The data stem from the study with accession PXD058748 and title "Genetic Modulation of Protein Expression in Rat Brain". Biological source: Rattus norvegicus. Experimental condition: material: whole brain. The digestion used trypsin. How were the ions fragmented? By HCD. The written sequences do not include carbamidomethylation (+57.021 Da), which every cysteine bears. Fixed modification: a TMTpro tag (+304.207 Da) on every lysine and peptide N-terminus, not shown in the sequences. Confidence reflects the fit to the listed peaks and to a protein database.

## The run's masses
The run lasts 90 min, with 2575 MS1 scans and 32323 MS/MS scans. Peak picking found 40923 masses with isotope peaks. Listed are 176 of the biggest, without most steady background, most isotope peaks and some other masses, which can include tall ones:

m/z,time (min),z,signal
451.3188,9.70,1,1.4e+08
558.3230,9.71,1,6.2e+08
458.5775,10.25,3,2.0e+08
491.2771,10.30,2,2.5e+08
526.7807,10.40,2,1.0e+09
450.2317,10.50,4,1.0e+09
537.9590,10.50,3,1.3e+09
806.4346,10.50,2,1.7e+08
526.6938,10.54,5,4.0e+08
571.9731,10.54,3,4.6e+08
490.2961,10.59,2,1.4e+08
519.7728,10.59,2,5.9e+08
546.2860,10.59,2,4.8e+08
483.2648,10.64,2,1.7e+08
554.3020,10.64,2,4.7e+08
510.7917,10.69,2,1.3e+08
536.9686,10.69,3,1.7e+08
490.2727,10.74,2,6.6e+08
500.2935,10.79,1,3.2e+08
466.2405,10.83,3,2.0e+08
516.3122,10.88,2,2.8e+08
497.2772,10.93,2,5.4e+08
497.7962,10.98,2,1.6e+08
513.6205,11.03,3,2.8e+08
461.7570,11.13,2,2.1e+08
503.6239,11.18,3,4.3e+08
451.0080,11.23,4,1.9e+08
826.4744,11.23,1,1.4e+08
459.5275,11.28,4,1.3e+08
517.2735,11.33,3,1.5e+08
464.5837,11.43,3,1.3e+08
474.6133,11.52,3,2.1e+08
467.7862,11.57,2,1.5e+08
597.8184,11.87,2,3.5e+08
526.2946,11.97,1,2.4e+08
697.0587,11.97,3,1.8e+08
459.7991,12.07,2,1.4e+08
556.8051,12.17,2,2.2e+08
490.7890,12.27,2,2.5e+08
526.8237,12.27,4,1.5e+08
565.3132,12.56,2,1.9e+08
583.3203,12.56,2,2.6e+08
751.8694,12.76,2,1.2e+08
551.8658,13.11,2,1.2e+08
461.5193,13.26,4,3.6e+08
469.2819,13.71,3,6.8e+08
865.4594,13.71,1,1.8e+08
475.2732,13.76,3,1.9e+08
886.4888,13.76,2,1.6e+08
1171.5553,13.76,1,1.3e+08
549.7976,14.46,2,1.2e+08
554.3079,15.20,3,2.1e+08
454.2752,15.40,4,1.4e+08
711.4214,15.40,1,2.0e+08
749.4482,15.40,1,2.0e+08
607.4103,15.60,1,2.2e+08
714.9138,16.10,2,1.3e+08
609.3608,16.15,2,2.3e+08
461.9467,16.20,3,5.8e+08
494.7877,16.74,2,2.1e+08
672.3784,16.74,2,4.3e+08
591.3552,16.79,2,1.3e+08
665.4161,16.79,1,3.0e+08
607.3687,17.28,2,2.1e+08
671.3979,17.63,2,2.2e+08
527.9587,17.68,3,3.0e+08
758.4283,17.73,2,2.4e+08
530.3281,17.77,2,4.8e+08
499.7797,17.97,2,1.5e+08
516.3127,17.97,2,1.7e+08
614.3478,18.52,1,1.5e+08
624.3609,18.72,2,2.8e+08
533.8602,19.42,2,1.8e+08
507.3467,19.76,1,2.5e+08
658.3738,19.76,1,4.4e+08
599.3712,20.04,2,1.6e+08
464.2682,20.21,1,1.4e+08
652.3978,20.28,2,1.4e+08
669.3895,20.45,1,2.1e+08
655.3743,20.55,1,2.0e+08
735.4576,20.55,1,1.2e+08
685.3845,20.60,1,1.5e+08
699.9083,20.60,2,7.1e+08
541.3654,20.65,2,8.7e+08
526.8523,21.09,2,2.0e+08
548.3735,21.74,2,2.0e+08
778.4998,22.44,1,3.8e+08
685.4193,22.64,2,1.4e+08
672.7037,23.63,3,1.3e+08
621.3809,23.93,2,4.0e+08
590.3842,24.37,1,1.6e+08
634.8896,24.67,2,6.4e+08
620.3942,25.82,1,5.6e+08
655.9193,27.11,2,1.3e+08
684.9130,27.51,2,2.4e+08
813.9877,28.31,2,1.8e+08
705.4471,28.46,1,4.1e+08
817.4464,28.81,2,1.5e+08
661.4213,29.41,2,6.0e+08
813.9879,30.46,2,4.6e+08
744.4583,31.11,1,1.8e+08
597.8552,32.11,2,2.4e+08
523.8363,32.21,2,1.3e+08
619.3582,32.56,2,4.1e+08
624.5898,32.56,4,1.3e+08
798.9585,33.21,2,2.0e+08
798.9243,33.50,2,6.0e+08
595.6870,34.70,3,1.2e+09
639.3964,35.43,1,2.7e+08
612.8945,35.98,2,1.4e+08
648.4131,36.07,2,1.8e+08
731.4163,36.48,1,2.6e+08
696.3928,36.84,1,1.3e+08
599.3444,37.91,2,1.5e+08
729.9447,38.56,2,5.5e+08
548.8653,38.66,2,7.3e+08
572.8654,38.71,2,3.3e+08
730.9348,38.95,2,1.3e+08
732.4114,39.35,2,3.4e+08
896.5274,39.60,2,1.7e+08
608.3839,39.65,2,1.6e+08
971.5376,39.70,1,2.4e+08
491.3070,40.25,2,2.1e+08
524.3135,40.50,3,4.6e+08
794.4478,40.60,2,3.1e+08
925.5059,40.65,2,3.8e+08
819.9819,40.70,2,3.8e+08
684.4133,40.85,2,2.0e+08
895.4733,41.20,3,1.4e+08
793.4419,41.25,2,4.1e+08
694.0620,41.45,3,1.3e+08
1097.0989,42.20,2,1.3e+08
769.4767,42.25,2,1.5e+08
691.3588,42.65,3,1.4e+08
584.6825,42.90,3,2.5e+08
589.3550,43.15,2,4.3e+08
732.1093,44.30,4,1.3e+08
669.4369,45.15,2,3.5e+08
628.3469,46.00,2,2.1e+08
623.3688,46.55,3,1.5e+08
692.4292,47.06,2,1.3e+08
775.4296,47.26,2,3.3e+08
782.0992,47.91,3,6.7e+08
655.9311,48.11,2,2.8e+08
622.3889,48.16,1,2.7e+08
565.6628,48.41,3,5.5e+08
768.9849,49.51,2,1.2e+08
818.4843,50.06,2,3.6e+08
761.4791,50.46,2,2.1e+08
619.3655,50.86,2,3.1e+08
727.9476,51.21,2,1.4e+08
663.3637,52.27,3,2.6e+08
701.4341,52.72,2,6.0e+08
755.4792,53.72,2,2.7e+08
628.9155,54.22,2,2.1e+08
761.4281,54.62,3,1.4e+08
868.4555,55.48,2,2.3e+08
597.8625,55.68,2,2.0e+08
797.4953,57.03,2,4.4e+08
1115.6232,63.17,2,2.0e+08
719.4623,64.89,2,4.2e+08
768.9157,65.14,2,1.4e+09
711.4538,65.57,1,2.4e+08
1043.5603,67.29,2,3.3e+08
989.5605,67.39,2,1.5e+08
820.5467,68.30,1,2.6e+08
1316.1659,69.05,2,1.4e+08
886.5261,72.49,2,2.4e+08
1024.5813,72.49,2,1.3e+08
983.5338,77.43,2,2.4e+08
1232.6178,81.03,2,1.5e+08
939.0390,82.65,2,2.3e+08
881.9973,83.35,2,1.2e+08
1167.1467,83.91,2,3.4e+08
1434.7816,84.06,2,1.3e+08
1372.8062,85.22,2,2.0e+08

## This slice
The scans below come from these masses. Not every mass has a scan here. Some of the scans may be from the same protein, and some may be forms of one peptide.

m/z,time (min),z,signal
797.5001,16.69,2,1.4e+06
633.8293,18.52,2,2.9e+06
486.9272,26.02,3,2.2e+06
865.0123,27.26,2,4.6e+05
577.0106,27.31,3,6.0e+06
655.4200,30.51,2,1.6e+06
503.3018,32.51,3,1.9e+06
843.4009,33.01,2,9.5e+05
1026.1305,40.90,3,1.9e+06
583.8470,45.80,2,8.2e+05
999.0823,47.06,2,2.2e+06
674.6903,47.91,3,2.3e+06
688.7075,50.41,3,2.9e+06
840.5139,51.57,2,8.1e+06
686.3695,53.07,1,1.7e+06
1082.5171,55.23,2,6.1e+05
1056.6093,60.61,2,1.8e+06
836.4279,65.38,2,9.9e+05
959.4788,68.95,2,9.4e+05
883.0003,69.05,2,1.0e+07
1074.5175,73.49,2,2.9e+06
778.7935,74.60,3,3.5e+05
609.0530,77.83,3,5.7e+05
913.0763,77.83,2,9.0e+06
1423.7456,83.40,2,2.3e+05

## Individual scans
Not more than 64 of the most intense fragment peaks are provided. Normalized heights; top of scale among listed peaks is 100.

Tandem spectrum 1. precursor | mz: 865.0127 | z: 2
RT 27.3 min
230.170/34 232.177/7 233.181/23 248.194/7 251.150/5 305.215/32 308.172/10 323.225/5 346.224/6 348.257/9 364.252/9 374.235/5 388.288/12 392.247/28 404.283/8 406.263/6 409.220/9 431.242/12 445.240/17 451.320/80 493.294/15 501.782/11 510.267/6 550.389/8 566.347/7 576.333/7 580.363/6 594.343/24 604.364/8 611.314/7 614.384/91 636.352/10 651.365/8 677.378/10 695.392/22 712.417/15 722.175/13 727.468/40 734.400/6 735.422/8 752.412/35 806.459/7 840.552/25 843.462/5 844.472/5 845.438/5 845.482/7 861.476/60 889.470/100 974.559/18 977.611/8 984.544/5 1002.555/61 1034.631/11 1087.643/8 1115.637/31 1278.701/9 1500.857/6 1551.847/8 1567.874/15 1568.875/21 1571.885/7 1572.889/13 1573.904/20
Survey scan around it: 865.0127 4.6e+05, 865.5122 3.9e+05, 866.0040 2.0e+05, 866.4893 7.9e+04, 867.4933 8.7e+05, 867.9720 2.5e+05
Annotation:
251.150	internal HL
305.215	intact tag
308.172	internal GHL
364.252	a1
392.247	b1
409.220	internal TGHL
445.240	b6^2
451.320	y1
493.294	b2
501.782	b7^2
566.347	a3
576.333	b3-18
594.343	b3
614.384	y2
677.378	b4-18
695.392	b4
727.468	y3
734.400	b5-18
752.412	b5
840.552	y4
861.476	a6
889.470	b6
974.559	a7
977.611	y5
984.544	b7-18
1002.555	b7
1034.631	y6
1087.643	a8
1115.637	b8
1278.701	b9
ID: STTTGHLIYK
Confidence: confident
From: Elongation factor 1-alpha 2 (Eef1a2, P62632) (or a close relative)

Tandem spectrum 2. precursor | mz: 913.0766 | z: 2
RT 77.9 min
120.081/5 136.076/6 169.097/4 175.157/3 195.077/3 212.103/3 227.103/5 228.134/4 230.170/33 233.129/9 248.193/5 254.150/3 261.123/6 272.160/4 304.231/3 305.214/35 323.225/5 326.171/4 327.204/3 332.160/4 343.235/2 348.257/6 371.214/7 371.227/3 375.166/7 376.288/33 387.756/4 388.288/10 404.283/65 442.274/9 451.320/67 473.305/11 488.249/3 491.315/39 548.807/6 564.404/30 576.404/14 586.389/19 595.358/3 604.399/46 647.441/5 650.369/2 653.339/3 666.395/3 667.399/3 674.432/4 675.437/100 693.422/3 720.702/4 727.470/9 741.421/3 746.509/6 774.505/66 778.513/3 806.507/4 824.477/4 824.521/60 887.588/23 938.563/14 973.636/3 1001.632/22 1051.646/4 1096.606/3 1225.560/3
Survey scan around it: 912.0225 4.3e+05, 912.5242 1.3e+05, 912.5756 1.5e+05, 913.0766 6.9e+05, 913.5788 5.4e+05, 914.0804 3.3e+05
Annotation:
136.076	immonium Y
212.103	internal NP
228.134	internal LN
233.129	internal PY-28
254.150	internal SLA-18
261.123	internal PY
272.160	internal SLA
305.214	intact tag
327.204	internal VLN
371.227	internal SLAV
375.166	internal NPY
376.288	a1
404.283	b1
451.320	y1
473.305	b2-18
488.249	internal LNPY
491.315	b2
564.404	y2
576.404	a3
586.389	b3-18
604.399	b3
647.441	a4
675.437	b4
727.470	y3
746.509	a5
774.505	b5
806.507	y4-18
824.521	y4
887.588	b6
938.563	y5
973.636	a7
1001.632	b7
1051.646	y6
ID: VSLAVLNPYIK
Confidence: confident
From: ATP synthase peripheral stalk subunit OSCP, mitochondrial (Atp5po, Q06647)

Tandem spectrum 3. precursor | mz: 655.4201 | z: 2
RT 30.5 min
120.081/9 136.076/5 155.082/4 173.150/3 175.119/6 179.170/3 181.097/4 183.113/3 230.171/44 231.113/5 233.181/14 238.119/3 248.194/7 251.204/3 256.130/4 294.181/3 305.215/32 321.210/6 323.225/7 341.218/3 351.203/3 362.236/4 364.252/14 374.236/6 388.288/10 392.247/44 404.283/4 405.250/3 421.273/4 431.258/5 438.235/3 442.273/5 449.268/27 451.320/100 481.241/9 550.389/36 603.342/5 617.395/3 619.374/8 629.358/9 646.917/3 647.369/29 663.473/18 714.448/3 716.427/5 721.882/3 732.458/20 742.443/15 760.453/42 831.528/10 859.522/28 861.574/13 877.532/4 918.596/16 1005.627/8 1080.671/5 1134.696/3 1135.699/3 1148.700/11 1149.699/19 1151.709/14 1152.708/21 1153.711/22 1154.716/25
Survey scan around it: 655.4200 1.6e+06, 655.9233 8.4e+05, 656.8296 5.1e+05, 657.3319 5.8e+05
Annotation:
155.082	internal GP
238.119	internal GPT-18
256.130	internal GPT
305.215	intact tag
364.252	a1
392.247	b1
421.273	a2
431.258	b2-18
449.268	b2
451.320	y1
550.389	y2
619.374	a4
629.358	b4-18
647.369	b4
663.473	y3
732.458	a5
742.443	b5-18
760.453	b5
831.528	a6
859.522	b6
861.574	y5
918.596	y6
ID: SGPTLVK
Confidence: probable
From: Myocardin related transcription factor B (Mrtfb, A0A8I6GJE3)

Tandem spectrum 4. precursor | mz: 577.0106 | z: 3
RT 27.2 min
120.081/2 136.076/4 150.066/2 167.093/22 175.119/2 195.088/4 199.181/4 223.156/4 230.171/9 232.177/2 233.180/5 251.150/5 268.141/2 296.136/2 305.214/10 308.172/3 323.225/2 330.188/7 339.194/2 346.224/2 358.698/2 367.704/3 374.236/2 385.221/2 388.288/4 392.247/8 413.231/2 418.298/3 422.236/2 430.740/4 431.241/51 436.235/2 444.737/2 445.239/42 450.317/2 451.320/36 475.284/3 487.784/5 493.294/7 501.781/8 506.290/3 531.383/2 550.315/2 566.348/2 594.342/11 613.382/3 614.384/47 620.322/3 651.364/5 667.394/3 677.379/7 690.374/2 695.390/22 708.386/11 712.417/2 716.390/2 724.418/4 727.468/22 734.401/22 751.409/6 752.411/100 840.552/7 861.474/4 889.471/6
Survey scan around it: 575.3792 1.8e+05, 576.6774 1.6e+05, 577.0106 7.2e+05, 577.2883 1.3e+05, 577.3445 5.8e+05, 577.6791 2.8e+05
Same neutral mass as scan 1, at another charge and at about the same time. The peaks in common include scan 1's b5, b6, b6^2, b7^2, y1, y2, y3 and y4.
Annotation:
136.076	immonium Y
167.093	internal GH-28
195.088	internal GH
223.156	internal HL-28
251.150	internal HL
296.136	internal TGH
305.214	intact tag
308.172	internal GHL
392.247	b1
436.235	b6-18^2
445.239	b6^2
451.320	y1
475.284	b2-18
493.294	b2
501.781	b7^2
566.348	a3
594.342	b3
614.384	y2
667.394	a4
677.379	b4-18
695.390	b4
724.418	a5
727.468	y3
734.401	b5-18
752.411	b5
840.552	y4
861.474	a6
889.471	b6
ID: STTTGHLIYK
Confidence: confident
From: Elongation factor 1-alpha 2 (Eef1a2, P62632) (or a close relative)

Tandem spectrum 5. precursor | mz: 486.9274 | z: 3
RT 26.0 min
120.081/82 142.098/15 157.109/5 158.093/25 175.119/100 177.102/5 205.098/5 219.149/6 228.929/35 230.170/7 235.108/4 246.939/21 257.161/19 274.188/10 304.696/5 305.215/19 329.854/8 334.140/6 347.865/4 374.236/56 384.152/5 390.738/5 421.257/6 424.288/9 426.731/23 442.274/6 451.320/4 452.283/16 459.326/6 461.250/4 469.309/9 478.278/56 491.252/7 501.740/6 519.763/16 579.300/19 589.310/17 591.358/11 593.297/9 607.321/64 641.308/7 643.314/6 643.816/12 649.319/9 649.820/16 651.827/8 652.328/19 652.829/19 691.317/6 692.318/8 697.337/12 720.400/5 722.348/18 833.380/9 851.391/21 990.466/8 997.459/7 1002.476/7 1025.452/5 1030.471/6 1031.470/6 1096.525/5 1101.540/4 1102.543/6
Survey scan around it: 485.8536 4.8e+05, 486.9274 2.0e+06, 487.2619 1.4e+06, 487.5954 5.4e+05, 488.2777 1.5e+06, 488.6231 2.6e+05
Annotation:
120.081	immonium F
157.109	y1-18
158.093	y1-17
175.119	y1
177.102	internal GF-28
205.098	internal GF
257.161	y2-17
274.188	y2
304.696	b2^2
305.215	intact tag
334.140	internal EGF
421.257	y3
424.288	a1
426.731	b4^2
452.283	b1
461.250	y4-17
478.278	y4
491.252	b5^2
519.763	b6^2
589.310	y5-18
591.358	b2-17
593.297	b7^2
607.321	y5
720.400	b3-17
722.348	y6
833.380	y7-18
851.391	y7
990.466	y8-17
ID: FREDEGFVR
Confidence: confident
From: Potassium voltage-gated channel subfamily A member 4 (Kcna4, P15385)

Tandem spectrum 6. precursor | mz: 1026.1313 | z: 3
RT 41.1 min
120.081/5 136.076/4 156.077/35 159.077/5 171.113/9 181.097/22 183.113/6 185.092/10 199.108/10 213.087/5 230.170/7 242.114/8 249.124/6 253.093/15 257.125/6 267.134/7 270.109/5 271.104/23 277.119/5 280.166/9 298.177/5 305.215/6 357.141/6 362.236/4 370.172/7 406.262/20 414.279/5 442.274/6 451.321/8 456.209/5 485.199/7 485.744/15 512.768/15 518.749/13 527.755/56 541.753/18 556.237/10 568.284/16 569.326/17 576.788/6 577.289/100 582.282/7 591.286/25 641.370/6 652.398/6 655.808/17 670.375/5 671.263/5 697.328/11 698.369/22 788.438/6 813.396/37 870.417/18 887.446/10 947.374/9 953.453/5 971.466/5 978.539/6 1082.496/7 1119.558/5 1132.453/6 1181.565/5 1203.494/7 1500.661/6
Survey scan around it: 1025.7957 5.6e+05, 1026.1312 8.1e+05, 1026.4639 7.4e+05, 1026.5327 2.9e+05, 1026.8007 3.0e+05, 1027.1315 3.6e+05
Annotation:
120.081	immonium F
136.076	immonium Y
156.077	y1
253.093	y2-18
257.125	internal AGQ
271.104	y2
280.166	internal PTV-18
298.177	internal PTV
305.215	intact tag
370.172	y3
406.262	b1
485.199	y4
556.237	y5
569.326	b2
670.375	a3
671.263	y6
698.369	b3
813.396	b4
870.417	b5
947.374	y8
953.453	b6-64
1082.496	b7-64
1132.453	y10
1181.565	b8-64
1203.494	y11
1500.661	y14
ID: TYEDGM(+15.99)EVETTPTVAGQFEDADVDH
Confidence: probable
From: Methylosome subunit pICln (Clns1a, Q04753)

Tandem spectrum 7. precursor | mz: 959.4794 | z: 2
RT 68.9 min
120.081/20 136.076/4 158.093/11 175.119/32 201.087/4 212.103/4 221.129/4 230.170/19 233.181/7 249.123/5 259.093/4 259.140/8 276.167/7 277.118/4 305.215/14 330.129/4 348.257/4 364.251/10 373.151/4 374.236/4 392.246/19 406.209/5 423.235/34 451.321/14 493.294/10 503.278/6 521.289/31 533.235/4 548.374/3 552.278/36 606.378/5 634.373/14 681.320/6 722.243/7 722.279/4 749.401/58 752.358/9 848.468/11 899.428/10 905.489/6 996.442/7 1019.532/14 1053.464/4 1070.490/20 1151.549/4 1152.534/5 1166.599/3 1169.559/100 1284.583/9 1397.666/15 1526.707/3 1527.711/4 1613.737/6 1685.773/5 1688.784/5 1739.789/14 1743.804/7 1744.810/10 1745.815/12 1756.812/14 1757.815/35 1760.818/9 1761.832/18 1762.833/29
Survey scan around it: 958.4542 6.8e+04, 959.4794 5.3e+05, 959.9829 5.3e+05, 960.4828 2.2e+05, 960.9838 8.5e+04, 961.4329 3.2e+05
Annotation:
120.081	immonium F
158.093	y1-17
175.119	y1
201.087	internal AE
221.129	internal FT-28
249.123	internal FT
259.093	internal EE
259.140	y2-17
276.167	y2
277.118	internal EF
305.215	intact tag
330.129	internal AEE
364.251	a1
392.246	b1
406.209	y3-17
423.235	y3
493.294	a2
503.278	b2-18
521.289	b2
552.278	y4
606.378	a3
634.373	b3
681.320	y5
749.401	b4
752.358	y6
848.468	b5
899.428	y7
905.489	b6
996.442	y8-17
1019.532	b7
1053.464	y9-17
1070.490	y9
1151.549	y10-18
1152.534	y10-17
1166.599	b8
1169.559	y10
1284.583	y11
1397.666	y12
1526.707	y13
1527.711	y13 isotope
ID: SELDVGNFAEEFTR
Confidence: confident
From: Ribosomal protein S6 kinase (Rps6ka4, D3ZSB7)

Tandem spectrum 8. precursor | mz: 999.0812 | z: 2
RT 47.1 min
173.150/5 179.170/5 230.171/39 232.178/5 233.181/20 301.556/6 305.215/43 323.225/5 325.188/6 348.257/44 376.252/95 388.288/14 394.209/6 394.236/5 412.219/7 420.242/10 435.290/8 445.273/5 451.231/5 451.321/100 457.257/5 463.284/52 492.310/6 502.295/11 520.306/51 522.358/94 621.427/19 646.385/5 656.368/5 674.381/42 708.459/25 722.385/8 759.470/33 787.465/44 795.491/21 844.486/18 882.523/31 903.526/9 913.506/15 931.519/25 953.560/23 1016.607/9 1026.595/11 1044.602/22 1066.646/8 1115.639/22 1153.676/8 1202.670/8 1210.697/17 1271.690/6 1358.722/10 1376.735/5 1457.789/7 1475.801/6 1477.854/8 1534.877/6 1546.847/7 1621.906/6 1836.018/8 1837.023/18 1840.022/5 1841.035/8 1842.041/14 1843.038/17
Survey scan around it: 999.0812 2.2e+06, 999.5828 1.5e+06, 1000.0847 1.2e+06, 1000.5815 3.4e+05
Annotation:
305.215	intact tag
325.188	internal GPGL
348.257	a1
376.252	b1
412.219	internal PGLGS
435.290	a2
445.273	b2-18
451.321	y1
463.284	b2
492.310	a3
502.295	b3-18
520.306	b3
522.358	y2
621.427	y3
646.385	a5
656.368	b5-18
674.381	b5
708.459	y4
759.470	a6
787.465	b6
795.491	y5
844.486	b7
882.523	y6
903.526	a8
913.506	b8-18
931.519	b8
953.560	y7
1016.607	a9
1026.595	b9-18
1044.602	b9
1066.646	y8
1115.639	b10
1153.676	y9
1202.670	b11
1210.697	y10
1271.690	b12-18
1358.722	b13-18
1376.735	b13
1457.789	b14-18
1475.801	b14
1477.854	y13
1534.877	y14
1546.847	b15
1621.906	y15
ID: ASGPGLGSLASSSVAK
Confidence: confident
From: APC membrane recruitment protein 2 (Amer2, A0A0G2JWK6)

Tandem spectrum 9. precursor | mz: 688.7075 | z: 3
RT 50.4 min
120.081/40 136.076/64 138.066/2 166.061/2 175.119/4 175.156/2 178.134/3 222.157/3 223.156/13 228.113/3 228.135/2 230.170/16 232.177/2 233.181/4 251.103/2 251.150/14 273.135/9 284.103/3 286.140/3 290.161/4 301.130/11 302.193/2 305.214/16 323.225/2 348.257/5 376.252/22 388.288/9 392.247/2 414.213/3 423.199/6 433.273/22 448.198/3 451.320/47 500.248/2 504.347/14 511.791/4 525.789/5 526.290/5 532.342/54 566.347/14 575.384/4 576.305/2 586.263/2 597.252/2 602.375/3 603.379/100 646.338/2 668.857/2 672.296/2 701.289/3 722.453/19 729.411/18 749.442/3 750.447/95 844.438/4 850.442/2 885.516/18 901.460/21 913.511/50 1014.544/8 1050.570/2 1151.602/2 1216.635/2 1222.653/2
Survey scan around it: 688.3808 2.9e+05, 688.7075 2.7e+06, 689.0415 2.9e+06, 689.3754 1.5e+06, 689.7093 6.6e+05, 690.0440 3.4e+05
Annotation:
120.081	immonium F
136.076	immonium Y
223.156	internal HL-28
228.135	internal GVA
251.150	internal HL
273.135	internal YH-28
286.140	internal LGD
301.130	internal YH
305.214	intact tag
348.257	a1
376.252	b1
414.213	y4-17^2
423.199	internal HLGD
433.273	b2
448.198	internal FYH
451.320	y1
504.347	a3
525.789	b7^2
526.290	b7^2 isotope
532.342	b3
566.347	y2
575.384	a4
576.305	y7^2
603.379	b4
722.453	a5
729.411	y3
750.447	b5
844.438	y4
885.516	a6
901.460	y5
913.511	b6
1014.544	y6
1050.570	b7
1151.602	y7
ID: AGVAFYHLGDYDK
Confidence: confident
From: Tetratricopeptide repeat domain 9 (Ttc9, D3ZS76)

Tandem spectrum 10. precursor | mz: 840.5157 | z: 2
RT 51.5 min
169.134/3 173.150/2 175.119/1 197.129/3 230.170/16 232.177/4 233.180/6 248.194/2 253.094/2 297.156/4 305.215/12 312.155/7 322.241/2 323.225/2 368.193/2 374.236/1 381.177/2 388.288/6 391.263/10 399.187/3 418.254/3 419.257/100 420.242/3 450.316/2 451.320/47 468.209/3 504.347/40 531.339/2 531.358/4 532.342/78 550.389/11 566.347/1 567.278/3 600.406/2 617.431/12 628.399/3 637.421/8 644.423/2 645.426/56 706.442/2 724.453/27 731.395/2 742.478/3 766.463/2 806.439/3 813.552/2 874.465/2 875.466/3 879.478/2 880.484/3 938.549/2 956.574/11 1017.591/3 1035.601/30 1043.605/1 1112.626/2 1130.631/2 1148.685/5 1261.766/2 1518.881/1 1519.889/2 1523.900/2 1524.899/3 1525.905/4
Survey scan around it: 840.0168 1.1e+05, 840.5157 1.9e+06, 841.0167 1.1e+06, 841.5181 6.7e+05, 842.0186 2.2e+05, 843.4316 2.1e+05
Annotation:
169.134	internal PV-28
197.129	internal PV
305.215	intact tag
312.155	internal PVD
391.263	a1
399.187	internal PVDS
419.257	b1
420.242	y5^2
451.320	y1
504.347	a2
532.342	b2
550.389	y2
617.431	a3
628.399	b3-17
637.421	y3
645.426	b3
706.442	y4-18
724.453	y4
742.478	b4
938.549	y6
956.574	b6
1017.591	y7-18
1035.601	y7
1043.605	b7
1112.626	b8-18
1130.631	b8
1148.685	y8
1261.766	y9
ID: NILPVDSSVK
Confidence: confident
From: Myocardin related transcription factor B (Mrtfb, A0A8I6GJE3)

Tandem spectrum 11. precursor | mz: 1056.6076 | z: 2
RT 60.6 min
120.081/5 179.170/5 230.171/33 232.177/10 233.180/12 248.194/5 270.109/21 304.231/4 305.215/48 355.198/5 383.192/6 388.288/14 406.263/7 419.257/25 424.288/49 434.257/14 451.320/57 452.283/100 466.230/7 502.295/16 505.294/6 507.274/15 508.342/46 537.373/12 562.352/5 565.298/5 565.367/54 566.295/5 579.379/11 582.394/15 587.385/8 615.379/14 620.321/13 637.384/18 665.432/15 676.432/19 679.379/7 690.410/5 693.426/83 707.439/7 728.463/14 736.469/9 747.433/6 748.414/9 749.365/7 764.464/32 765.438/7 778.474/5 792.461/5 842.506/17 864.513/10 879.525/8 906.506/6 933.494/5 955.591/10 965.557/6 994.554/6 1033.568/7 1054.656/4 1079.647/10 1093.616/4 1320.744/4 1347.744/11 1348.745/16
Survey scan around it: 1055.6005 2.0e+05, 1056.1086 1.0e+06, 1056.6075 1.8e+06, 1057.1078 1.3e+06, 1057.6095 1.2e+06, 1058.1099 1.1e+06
Annotation:
305.215	intact tag
419.257	b1
451.320	y1
502.295	b2-64
562.352	y2-17
566.295	b2
579.379	y2
615.379	b3-64
679.379	b3
690.410	y3-17
707.439	y3
728.463	b4-64
764.464	a4
765.438	y11-17^2
778.474	y4
792.461	b4
842.506	b5-64
879.525	y5
906.506	b5
955.591	b6-64
994.554	y6
1054.656	b7-64
1093.616	y7
1320.744	y9
ID: NM(+15.99)LINIVDTAQQK
Confidence: confident
From: SH3 and multiple ankyrin repeat domains protein 2 (Shank2, Q9QX74)

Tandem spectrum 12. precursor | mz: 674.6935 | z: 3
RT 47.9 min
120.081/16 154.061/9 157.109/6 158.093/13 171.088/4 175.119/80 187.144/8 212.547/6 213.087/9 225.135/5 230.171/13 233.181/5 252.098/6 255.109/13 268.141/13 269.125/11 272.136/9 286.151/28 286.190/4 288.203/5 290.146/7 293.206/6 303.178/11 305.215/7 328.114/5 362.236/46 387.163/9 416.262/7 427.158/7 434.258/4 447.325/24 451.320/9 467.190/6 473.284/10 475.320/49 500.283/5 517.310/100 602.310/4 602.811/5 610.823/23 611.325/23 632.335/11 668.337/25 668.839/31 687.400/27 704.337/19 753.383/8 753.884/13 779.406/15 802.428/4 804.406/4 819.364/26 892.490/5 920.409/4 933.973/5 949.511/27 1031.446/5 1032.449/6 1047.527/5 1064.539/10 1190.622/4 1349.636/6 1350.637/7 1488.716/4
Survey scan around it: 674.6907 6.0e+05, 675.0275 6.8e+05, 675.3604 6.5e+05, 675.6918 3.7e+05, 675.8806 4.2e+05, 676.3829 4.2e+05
Annotation:
120.081	immonium F
157.109	y1-18
158.093	y1-17
175.119	y1
213.087	internal PD
272.136	internal DR
286.151	y2-17
303.178	y2
305.215	intact tag
328.114	internal PDD
362.236	b1
387.163	internal DDR
416.262	y3
447.325	a2
475.320	b2
500.283	y4-17
517.310	y4
602.310	y10-17^2
602.811	y10-17^2 isotope
610.823	y10^2
611.325	y10^2 isotope
632.335	y5
668.337	y11^2
668.839	y11^2 isotope
687.400	b4
753.383	b11^2
753.884	b11^2 isotope
779.406	y6
802.428	b5
892.490	y7
949.511	y8
1064.539	y9
ID: GIPDDRDGLFDTIQR
Confidence: confident
From: ubiquitinyl hydrolase 1 (Usp9x, A0A0G2K2C7)

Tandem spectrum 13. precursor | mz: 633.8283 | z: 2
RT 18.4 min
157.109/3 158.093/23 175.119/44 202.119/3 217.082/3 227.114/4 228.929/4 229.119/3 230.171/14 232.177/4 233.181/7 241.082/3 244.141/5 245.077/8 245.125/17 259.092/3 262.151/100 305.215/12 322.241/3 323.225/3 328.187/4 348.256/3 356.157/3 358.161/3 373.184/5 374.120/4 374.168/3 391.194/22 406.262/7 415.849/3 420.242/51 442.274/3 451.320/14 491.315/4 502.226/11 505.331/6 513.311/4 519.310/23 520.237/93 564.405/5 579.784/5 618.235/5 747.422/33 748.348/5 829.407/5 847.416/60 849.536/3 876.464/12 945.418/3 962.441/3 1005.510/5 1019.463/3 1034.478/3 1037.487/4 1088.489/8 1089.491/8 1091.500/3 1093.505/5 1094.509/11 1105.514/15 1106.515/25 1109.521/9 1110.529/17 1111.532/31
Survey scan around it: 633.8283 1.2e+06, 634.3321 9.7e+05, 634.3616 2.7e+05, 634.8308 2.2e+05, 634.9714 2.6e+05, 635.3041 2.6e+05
Annotation:
157.109	y1-18
158.093	y1-17
175.119	y1
217.082	internal ES
229.119	internal LD
241.082	internal EE-18
244.141	y2-18
245.077	internal DE
245.125	y2-17
259.092	internal EE
262.151	y2
305.215	intact tag
328.187	internal VLD
358.161	internal LDE
373.184	y3-18
374.120	internal DEE
374.168	y3-17
391.194	y3
420.242	b1
491.315	a2
502.226	y4-18
519.310	b2
520.237	y4
618.235	y5-17
747.422	b4
748.348	y6
829.407	y7-18
847.416	y7
876.464	b5
1005.510	b6
ID: DVLDEESR
Confidence: confident
From: Sorting nexin-16 (Snx16, P57769)

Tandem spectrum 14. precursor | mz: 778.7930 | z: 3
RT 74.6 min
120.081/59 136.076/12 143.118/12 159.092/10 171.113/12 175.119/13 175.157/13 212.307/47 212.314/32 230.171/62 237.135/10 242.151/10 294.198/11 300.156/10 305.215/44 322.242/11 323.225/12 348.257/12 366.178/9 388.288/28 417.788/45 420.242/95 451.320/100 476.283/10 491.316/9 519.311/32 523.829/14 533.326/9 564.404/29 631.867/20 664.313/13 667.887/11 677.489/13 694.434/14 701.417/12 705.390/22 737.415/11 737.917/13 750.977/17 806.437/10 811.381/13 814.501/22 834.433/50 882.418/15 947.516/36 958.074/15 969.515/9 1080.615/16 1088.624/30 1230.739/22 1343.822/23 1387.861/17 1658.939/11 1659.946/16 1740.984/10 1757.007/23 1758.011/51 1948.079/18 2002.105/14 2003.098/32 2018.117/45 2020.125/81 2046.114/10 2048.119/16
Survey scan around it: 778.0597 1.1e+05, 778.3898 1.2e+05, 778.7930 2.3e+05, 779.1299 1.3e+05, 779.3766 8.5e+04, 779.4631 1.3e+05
Annotation:
159.092	immonium W
305.215	intact tag
420.242	b1
451.320	y1
491.316	a2
519.311	b2
564.404	y2
677.489	y3
694.434	y9^2
705.390	b3
750.977	y10^2
806.437	a4
834.433	b4
947.516	b5
958.074	y13^2
1387.861	y9
ID: DVWEIPRESLQLIK
Confidence: confident
From: Tyrosine-protein kinase Fyn (Fyn, Q62844)

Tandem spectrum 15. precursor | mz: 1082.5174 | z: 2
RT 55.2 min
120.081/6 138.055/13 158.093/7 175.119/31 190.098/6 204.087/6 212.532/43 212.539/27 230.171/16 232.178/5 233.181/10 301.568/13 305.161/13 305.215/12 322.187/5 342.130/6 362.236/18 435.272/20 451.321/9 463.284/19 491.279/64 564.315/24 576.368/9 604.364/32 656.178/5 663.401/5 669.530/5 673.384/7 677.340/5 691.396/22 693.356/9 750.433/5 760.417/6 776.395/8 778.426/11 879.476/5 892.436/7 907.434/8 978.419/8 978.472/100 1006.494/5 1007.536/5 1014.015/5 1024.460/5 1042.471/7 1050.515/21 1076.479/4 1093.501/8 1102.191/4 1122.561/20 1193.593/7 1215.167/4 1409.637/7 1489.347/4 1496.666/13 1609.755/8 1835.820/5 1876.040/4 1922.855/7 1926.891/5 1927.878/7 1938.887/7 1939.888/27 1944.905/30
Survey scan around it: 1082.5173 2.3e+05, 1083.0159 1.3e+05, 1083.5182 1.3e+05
Annotation:
120.081	immonium F
158.093	y1-17
175.119	y1
305.161	y2-17
305.215	intact tag
322.187	y2
362.236	b1
435.272	y3
463.284	a2
491.279	b2
564.315	y4
576.368	a3
604.364	b3
663.401	a4
673.384	b4-18
691.396	b4
693.356	y5
750.433	a5
760.417	b5-18
778.426	b5
879.476	b6
907.434	y7-64
978.472	y8-64
1007.536	b7
1024.460	y8-18
1042.471	y8
1050.515	parent-64^2
1093.501	y9-64
1122.561	b8
1193.593	b9
1409.637	y12-64
1496.666	y13-64
1609.755	y14-64
ID: GEISSTQDAM(+15.99)MEEIFR
Confidence: possible
Runners-up: GEISSTQDAMM(+15.99)EEIFR - possible
From: Bleomycin hydrolase (Blmh, P70645)

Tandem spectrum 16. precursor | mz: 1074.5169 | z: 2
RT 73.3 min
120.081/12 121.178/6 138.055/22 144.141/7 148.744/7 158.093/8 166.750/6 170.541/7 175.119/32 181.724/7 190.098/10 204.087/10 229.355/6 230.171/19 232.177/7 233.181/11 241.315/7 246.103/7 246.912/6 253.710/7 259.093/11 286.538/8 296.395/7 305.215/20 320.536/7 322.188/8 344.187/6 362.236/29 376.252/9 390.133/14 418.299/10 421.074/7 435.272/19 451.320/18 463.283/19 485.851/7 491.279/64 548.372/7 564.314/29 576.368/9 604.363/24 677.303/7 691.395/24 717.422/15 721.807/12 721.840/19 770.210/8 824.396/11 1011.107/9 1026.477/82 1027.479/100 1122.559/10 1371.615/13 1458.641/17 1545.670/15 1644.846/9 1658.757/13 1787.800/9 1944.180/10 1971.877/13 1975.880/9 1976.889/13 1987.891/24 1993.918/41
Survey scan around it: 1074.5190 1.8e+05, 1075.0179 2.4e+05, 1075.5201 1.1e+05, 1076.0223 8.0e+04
Annotation:
120.081	immonium F
158.093	y1-17
175.119	y1
305.215	intact tag
322.188	y2
362.236	b1
390.133	internal MEE
435.272	y3
463.283	a2
491.279	b2
564.314	y4
576.368	a3
604.363	b3
691.395	b4
824.396	y6
1026.477	y8
1027.479	y8 isotope
1122.559	b8
ID: GEISSTQDAMMEEIFR
Confidence: confident
From: Bleomycin hydrolase (Blmh, P70645)

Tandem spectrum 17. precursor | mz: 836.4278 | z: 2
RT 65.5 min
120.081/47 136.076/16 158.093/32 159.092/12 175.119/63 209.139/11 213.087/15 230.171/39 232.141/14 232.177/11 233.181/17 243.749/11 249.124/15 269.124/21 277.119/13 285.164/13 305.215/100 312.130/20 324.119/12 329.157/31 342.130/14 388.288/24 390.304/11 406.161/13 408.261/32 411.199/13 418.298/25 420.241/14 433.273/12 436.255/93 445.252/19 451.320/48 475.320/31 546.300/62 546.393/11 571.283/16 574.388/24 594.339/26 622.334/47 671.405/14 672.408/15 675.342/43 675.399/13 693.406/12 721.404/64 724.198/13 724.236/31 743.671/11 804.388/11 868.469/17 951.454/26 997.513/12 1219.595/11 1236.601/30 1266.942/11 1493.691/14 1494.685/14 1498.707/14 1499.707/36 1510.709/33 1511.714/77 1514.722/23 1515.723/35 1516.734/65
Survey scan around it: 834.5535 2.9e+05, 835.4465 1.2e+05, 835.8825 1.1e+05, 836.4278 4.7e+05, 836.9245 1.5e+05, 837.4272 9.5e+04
Annotation:
120.081	immonium F
158.093	y1-17
159.092	immonium W
175.119	y1
232.141	y2
249.124	internal FE-28
277.119	internal FE
305.215	intact tag
329.157	y3-17
406.161	internal FEE
408.261	a1
436.255	b1
445.252	y4
546.300	y5
594.339	a2
622.334	b2
675.342	y6
693.406	a3
721.404	b3
804.388	y7
868.469	b4
951.454	y8
997.513	b5
1236.601	y10
ID: MWVFEETVNGR
Confidence: confident
From: Glycerol-3-phosphate dehydrogenase [NAD(+)] (Gpd1l, D3ZAP9)

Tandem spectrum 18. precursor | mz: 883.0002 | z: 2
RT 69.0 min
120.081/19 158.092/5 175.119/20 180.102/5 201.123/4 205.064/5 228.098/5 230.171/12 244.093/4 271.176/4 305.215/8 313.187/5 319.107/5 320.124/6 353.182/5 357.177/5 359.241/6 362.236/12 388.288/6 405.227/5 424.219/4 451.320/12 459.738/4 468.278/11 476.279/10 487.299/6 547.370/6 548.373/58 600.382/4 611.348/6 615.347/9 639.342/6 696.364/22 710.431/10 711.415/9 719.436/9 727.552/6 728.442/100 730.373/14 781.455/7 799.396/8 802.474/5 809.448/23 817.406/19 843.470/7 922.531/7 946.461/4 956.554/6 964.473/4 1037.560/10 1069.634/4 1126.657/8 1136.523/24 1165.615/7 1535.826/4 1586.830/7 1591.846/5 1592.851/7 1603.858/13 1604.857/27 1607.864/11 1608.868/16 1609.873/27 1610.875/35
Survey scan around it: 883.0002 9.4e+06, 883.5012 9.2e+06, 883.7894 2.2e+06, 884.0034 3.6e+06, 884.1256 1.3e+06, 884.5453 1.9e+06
Annotation:
158.092	y1-17
175.119	y1
271.176	y2-17
305.215	intact tag
313.187	internal IQA
357.177	internal LDQ
359.241	y3
362.236	b1
476.279	b2
487.299	y4
600.382	y5
611.348	a3
639.342	b3
696.364	b4
711.415	y6-17
728.442	y6
781.455	a5
809.448	b5
843.470	y7
922.531	b6
956.554	y8
1037.560	b7
1069.634	y9
1126.657	y10
1165.615	b8
ID: GNYGLLDQIQALR
Confidence: confident
From: Neuroligin-3 (Nlgn3, Q62889) (or a close relative)

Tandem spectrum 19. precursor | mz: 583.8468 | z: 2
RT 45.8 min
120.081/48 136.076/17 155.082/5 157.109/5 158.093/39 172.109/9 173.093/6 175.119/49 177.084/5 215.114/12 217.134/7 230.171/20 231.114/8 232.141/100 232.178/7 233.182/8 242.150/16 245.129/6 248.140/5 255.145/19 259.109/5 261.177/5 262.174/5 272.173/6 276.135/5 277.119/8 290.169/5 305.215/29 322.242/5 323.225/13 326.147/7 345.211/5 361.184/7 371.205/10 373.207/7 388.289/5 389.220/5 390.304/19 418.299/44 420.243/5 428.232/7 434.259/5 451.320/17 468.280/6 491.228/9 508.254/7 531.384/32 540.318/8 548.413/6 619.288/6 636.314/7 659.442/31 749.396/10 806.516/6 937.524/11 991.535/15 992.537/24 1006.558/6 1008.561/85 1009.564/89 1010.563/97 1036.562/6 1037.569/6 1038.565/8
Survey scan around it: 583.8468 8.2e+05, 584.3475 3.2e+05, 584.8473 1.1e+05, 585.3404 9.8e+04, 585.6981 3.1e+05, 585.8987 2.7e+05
Annotation:
120.081	immonium F
157.109	y1-18
158.093	y1-17
175.119	y1
215.114	y2-17
232.141	y2
305.215	intact tag
361.184	y3
389.220	internal LQF
390.304	a1
418.299	b1
491.228	y4-17
508.254	y4
531.384	b2
619.288	y5-17
636.314	y5
659.442	b3
749.396	y6
806.516	b4
ID: LLQFEGR
Confidence: confident
From: Cyclin-dependent kinase 16 (Cdk16, Q63686)

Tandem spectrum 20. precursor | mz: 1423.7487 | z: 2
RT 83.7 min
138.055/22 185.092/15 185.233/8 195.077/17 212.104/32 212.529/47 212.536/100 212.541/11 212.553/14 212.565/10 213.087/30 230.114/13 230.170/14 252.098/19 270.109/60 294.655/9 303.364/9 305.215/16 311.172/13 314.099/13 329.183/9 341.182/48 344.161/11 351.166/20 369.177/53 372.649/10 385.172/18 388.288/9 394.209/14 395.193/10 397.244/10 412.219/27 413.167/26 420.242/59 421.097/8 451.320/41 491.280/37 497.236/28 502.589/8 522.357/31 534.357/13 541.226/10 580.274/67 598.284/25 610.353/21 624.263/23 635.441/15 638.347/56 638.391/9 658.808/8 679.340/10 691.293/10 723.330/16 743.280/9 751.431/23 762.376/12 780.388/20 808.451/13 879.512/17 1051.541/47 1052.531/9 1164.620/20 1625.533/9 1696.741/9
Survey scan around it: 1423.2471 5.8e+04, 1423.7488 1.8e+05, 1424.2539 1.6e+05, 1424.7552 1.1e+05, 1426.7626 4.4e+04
Annotation:
305.215	intact tag
420.242	b1
451.320	y1
491.280	b2
522.357	y2
610.353	a3
635.441	y3
638.347	b3
691.293	internal PYTEEA
751.431	b4
808.451	b5
879.512	y5
1051.541	b7
1164.620	b8
ID: DAFLGQDLPYTEEALDEIAK
Confidence: confident
From: Torsin-3A (Tor3a, Q5M936)

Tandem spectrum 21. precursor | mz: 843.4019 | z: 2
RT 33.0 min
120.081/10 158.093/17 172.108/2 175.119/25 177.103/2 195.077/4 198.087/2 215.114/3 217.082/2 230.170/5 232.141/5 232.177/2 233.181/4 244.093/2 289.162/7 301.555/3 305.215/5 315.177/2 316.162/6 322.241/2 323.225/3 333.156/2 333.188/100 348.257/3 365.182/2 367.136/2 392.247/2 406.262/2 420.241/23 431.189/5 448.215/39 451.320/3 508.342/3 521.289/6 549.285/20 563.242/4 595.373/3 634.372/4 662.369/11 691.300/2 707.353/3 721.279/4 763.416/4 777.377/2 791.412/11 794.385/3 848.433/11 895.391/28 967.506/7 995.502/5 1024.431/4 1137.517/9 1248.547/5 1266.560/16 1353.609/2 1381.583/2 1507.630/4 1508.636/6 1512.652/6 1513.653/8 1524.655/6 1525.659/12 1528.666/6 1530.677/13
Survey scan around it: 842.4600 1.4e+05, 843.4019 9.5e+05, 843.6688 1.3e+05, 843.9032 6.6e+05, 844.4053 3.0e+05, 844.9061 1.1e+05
Annotation:
120.081	immonium F
158.093	y1-17
175.119	y1
215.114	y2-17
217.082	internal DT
232.141	y2
244.093	internal QD
305.215	intact tag
315.177	y3-18
316.162	y3-17
333.156	internal GFQ
333.188	y3
392.247	a1
420.241	b1
431.189	y4-17
448.215	y4
521.289	a2
549.285	b2
563.242	y5
634.372	a3
662.369	b3
691.300	y6
763.416	a4
791.412	b4
848.433	b5
895.391	y8
967.506	a6
995.502	b6
1024.431	y9
1137.517	y10
1248.547	y11-18
1266.560	y11
1353.609	b9
ID: DELEGFQDDTGR
Confidence: confident
From: Formin homology 2 domain containing 3 (Fhod3, F1LRX2)

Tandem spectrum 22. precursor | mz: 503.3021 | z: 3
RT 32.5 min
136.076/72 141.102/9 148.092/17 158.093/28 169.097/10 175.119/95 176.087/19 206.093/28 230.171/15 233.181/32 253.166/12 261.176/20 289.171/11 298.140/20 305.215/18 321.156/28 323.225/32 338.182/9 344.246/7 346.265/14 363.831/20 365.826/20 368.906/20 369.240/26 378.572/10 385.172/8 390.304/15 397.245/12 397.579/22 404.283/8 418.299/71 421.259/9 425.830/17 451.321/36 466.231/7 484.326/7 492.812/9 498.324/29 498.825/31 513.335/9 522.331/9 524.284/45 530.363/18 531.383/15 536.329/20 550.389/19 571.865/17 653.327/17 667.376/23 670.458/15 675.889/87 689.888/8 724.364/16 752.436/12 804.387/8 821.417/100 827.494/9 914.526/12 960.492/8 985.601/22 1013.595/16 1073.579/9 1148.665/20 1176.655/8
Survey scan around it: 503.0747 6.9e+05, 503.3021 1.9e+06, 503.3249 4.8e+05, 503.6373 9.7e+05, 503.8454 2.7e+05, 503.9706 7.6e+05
Annotation:
136.076	immonium Y
141.102	internal PA-28
158.093	y1-17
169.097	internal PA
175.119	y1
298.140	internal PAE
305.215	intact tag
321.156	y2-17
338.182	y2
344.246	b3^2
385.172	internal PAES
390.304	a1
418.299	b1
492.812	b6^2
524.284	y4
531.383	b2
536.329	b7^2
653.327	y5
670.458	b3-17
724.364	y6
804.387	y7-17
821.417	y7
960.492	y8-17
1073.579	y9-17
ID: LLRPAESVYR
Confidence: confident
From: Olfactory marker protein (Omp, P08523)

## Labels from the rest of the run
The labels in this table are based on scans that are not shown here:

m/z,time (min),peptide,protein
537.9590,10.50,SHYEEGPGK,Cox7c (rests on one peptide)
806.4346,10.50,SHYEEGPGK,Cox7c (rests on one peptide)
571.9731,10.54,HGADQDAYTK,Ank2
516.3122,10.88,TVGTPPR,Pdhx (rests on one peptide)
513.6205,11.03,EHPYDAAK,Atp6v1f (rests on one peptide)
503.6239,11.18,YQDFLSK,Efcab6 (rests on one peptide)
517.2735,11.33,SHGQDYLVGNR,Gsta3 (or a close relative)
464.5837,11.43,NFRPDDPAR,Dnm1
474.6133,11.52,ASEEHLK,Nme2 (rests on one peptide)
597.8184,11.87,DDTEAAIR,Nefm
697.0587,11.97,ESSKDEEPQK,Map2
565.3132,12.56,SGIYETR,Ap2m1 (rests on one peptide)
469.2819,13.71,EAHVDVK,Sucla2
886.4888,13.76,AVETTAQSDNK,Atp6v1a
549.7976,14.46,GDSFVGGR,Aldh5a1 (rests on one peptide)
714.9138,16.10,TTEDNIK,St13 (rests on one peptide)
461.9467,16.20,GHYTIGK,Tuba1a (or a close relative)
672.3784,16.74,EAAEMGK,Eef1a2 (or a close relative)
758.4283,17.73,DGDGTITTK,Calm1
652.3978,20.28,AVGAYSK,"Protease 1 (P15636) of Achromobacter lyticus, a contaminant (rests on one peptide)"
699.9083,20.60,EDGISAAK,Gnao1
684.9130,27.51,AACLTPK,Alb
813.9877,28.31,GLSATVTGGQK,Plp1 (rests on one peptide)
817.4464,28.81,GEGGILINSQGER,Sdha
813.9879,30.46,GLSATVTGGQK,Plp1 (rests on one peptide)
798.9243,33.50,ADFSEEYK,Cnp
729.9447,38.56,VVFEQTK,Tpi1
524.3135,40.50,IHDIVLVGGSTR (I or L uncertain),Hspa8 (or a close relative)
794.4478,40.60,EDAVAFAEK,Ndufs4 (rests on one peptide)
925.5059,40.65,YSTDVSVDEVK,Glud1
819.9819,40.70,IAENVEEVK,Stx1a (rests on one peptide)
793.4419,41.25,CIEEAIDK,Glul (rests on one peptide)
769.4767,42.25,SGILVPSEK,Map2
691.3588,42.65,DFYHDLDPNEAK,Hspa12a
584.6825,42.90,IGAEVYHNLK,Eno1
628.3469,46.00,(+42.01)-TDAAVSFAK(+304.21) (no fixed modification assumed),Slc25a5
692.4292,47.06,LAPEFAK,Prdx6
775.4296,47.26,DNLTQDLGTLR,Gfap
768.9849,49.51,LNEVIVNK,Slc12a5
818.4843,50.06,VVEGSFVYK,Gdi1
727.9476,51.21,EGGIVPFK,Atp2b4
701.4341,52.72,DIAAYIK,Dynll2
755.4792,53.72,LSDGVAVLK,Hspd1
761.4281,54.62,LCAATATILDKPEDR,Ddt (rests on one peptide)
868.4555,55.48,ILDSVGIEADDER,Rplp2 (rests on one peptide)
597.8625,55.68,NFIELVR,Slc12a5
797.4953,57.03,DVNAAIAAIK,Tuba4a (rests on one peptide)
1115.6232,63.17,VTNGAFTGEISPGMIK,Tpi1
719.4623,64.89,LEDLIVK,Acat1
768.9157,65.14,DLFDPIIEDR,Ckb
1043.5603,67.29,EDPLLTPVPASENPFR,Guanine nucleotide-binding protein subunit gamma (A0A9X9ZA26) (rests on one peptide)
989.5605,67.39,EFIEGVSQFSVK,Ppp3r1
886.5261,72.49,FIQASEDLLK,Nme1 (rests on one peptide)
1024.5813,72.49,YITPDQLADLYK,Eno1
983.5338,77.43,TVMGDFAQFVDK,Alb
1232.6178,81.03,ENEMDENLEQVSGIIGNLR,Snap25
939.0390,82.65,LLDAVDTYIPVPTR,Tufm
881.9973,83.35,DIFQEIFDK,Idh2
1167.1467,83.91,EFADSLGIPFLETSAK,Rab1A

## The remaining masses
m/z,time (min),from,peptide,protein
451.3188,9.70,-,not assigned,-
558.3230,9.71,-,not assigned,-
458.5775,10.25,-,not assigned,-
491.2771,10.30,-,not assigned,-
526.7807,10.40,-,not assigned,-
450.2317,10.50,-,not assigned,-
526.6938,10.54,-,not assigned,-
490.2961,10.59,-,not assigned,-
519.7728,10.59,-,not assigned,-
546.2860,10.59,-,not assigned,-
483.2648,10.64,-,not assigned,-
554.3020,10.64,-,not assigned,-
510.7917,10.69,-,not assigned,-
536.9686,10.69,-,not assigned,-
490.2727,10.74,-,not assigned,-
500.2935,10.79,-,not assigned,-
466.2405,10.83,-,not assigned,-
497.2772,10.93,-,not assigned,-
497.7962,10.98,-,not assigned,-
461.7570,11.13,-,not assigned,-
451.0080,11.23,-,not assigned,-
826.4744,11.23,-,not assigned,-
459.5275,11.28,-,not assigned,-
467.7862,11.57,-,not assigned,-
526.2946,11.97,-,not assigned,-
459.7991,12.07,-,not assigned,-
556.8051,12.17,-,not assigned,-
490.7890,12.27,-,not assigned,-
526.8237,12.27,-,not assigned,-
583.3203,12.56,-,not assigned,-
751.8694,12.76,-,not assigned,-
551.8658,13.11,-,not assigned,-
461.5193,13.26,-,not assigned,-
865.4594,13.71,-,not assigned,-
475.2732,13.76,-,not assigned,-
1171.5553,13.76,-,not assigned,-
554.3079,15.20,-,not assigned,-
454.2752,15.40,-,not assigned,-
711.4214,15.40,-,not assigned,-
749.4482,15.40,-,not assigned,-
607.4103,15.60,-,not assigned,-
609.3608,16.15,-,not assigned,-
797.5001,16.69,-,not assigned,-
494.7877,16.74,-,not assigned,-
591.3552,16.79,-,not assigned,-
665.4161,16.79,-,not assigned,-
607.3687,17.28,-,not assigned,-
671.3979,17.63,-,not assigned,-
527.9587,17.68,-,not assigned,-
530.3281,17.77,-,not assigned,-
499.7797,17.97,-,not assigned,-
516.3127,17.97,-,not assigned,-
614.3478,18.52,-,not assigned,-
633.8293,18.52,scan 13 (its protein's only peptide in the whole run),DVLDEESR,Snx16 (rests on one peptide)
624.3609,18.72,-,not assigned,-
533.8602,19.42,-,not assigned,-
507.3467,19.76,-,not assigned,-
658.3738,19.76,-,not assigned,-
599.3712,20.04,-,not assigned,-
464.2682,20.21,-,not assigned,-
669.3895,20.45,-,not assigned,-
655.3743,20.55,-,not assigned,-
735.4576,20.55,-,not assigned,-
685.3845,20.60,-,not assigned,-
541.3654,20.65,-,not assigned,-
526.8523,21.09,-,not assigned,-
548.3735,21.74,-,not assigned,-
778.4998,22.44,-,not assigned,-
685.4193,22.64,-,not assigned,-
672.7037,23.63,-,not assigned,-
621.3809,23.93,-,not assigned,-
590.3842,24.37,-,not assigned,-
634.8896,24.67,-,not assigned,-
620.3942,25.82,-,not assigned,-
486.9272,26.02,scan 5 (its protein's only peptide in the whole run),FREDEGFVR,Kcna4 (rests on one peptide)
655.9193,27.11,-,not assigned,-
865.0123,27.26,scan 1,STTTGHLIYK,Eef1a2 (or a close relative)
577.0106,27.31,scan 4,STTTGHLIYK,Eef1a2 (or a close relative)
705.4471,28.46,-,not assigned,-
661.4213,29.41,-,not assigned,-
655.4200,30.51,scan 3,SGPTLVK,Mrtfb
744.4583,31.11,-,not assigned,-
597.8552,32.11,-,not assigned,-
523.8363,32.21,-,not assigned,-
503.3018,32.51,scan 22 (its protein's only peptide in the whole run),LLRPAESVYR,Omp (rests on one peptide)
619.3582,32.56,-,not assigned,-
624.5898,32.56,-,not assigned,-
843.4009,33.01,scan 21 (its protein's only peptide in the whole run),DELEGFQDDTGR,Fhod3 (rests on one peptide)
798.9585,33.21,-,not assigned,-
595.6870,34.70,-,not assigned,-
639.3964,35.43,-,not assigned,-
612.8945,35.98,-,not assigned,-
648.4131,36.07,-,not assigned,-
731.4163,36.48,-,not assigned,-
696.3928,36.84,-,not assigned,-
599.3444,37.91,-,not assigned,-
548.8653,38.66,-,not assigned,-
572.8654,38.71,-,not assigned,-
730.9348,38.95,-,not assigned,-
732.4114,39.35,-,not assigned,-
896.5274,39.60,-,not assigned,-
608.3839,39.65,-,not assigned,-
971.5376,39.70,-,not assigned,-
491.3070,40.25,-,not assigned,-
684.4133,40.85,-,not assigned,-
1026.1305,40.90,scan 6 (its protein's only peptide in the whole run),TYEDGM(+15.99)EVETTPTVAGQFEDADVDH,Clns1a (rests on one peptide)
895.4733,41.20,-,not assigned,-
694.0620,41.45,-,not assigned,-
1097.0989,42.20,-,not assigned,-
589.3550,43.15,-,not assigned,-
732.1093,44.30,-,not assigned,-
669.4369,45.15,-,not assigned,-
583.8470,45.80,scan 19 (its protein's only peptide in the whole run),LLQFEGR,Cdk16 (rests on one peptide)
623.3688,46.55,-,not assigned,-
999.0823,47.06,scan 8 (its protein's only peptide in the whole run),ASGPGLGSLASSSVAK,Amer2 (rests on one peptide)
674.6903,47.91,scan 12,GIPDDRDGLFDTIQR,Usp9x
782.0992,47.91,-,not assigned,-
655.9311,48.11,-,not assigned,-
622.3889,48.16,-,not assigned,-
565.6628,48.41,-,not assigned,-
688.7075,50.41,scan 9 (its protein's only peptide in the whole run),AGVAFYHLGDYDK,Ttc9 (rests on one peptide)
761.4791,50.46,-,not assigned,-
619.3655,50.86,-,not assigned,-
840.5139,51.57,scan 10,NILPVDSSVK,Mrtfb
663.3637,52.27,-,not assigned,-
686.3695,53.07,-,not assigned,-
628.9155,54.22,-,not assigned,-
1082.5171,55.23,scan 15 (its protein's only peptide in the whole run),GEISSTQDAM(+15.99)MEEIFR (site uncertain),Blmh (rests on one peptide)
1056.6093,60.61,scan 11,NM(+15.99)LINIVDTAQQK,Shank2
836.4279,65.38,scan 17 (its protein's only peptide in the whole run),MWVFEETVNGR,Gpd1l (rests on one peptide)
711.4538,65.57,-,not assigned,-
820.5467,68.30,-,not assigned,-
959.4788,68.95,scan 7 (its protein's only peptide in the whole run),SELDVGNFAEEFTR,Rps6ka4 (rests on one peptide)
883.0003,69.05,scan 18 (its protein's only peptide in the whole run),GNYGLLDQIQALR,Nlgn3 (or a close relative) (rests on one peptide)
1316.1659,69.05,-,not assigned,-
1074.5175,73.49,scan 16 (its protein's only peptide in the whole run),GEISSTQDAMMEEIFR,Blmh (rests on one peptide)
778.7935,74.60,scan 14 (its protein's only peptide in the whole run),DVWEIPRESLQLIK,Fyn (rests on one peptide)
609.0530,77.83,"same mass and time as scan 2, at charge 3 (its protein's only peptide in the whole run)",VSLAVLNPYIK,Atp5po (rests on one peptide)
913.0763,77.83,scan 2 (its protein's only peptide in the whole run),VSLAVLNPYIK,Atp5po (rests on one peptide)
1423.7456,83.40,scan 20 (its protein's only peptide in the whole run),DAFLGQDLPYTEEALDEIAK,Tor3a (rests on one peptide)
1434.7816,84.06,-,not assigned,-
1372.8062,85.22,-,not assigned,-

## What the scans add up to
- Scans 3 and 10: 2 peptides of Myocardin related transcription factor B (Mrtfb, A0A8I6GJE3). These scans cover residues 192-201 and 303-309 of its 1124 residues.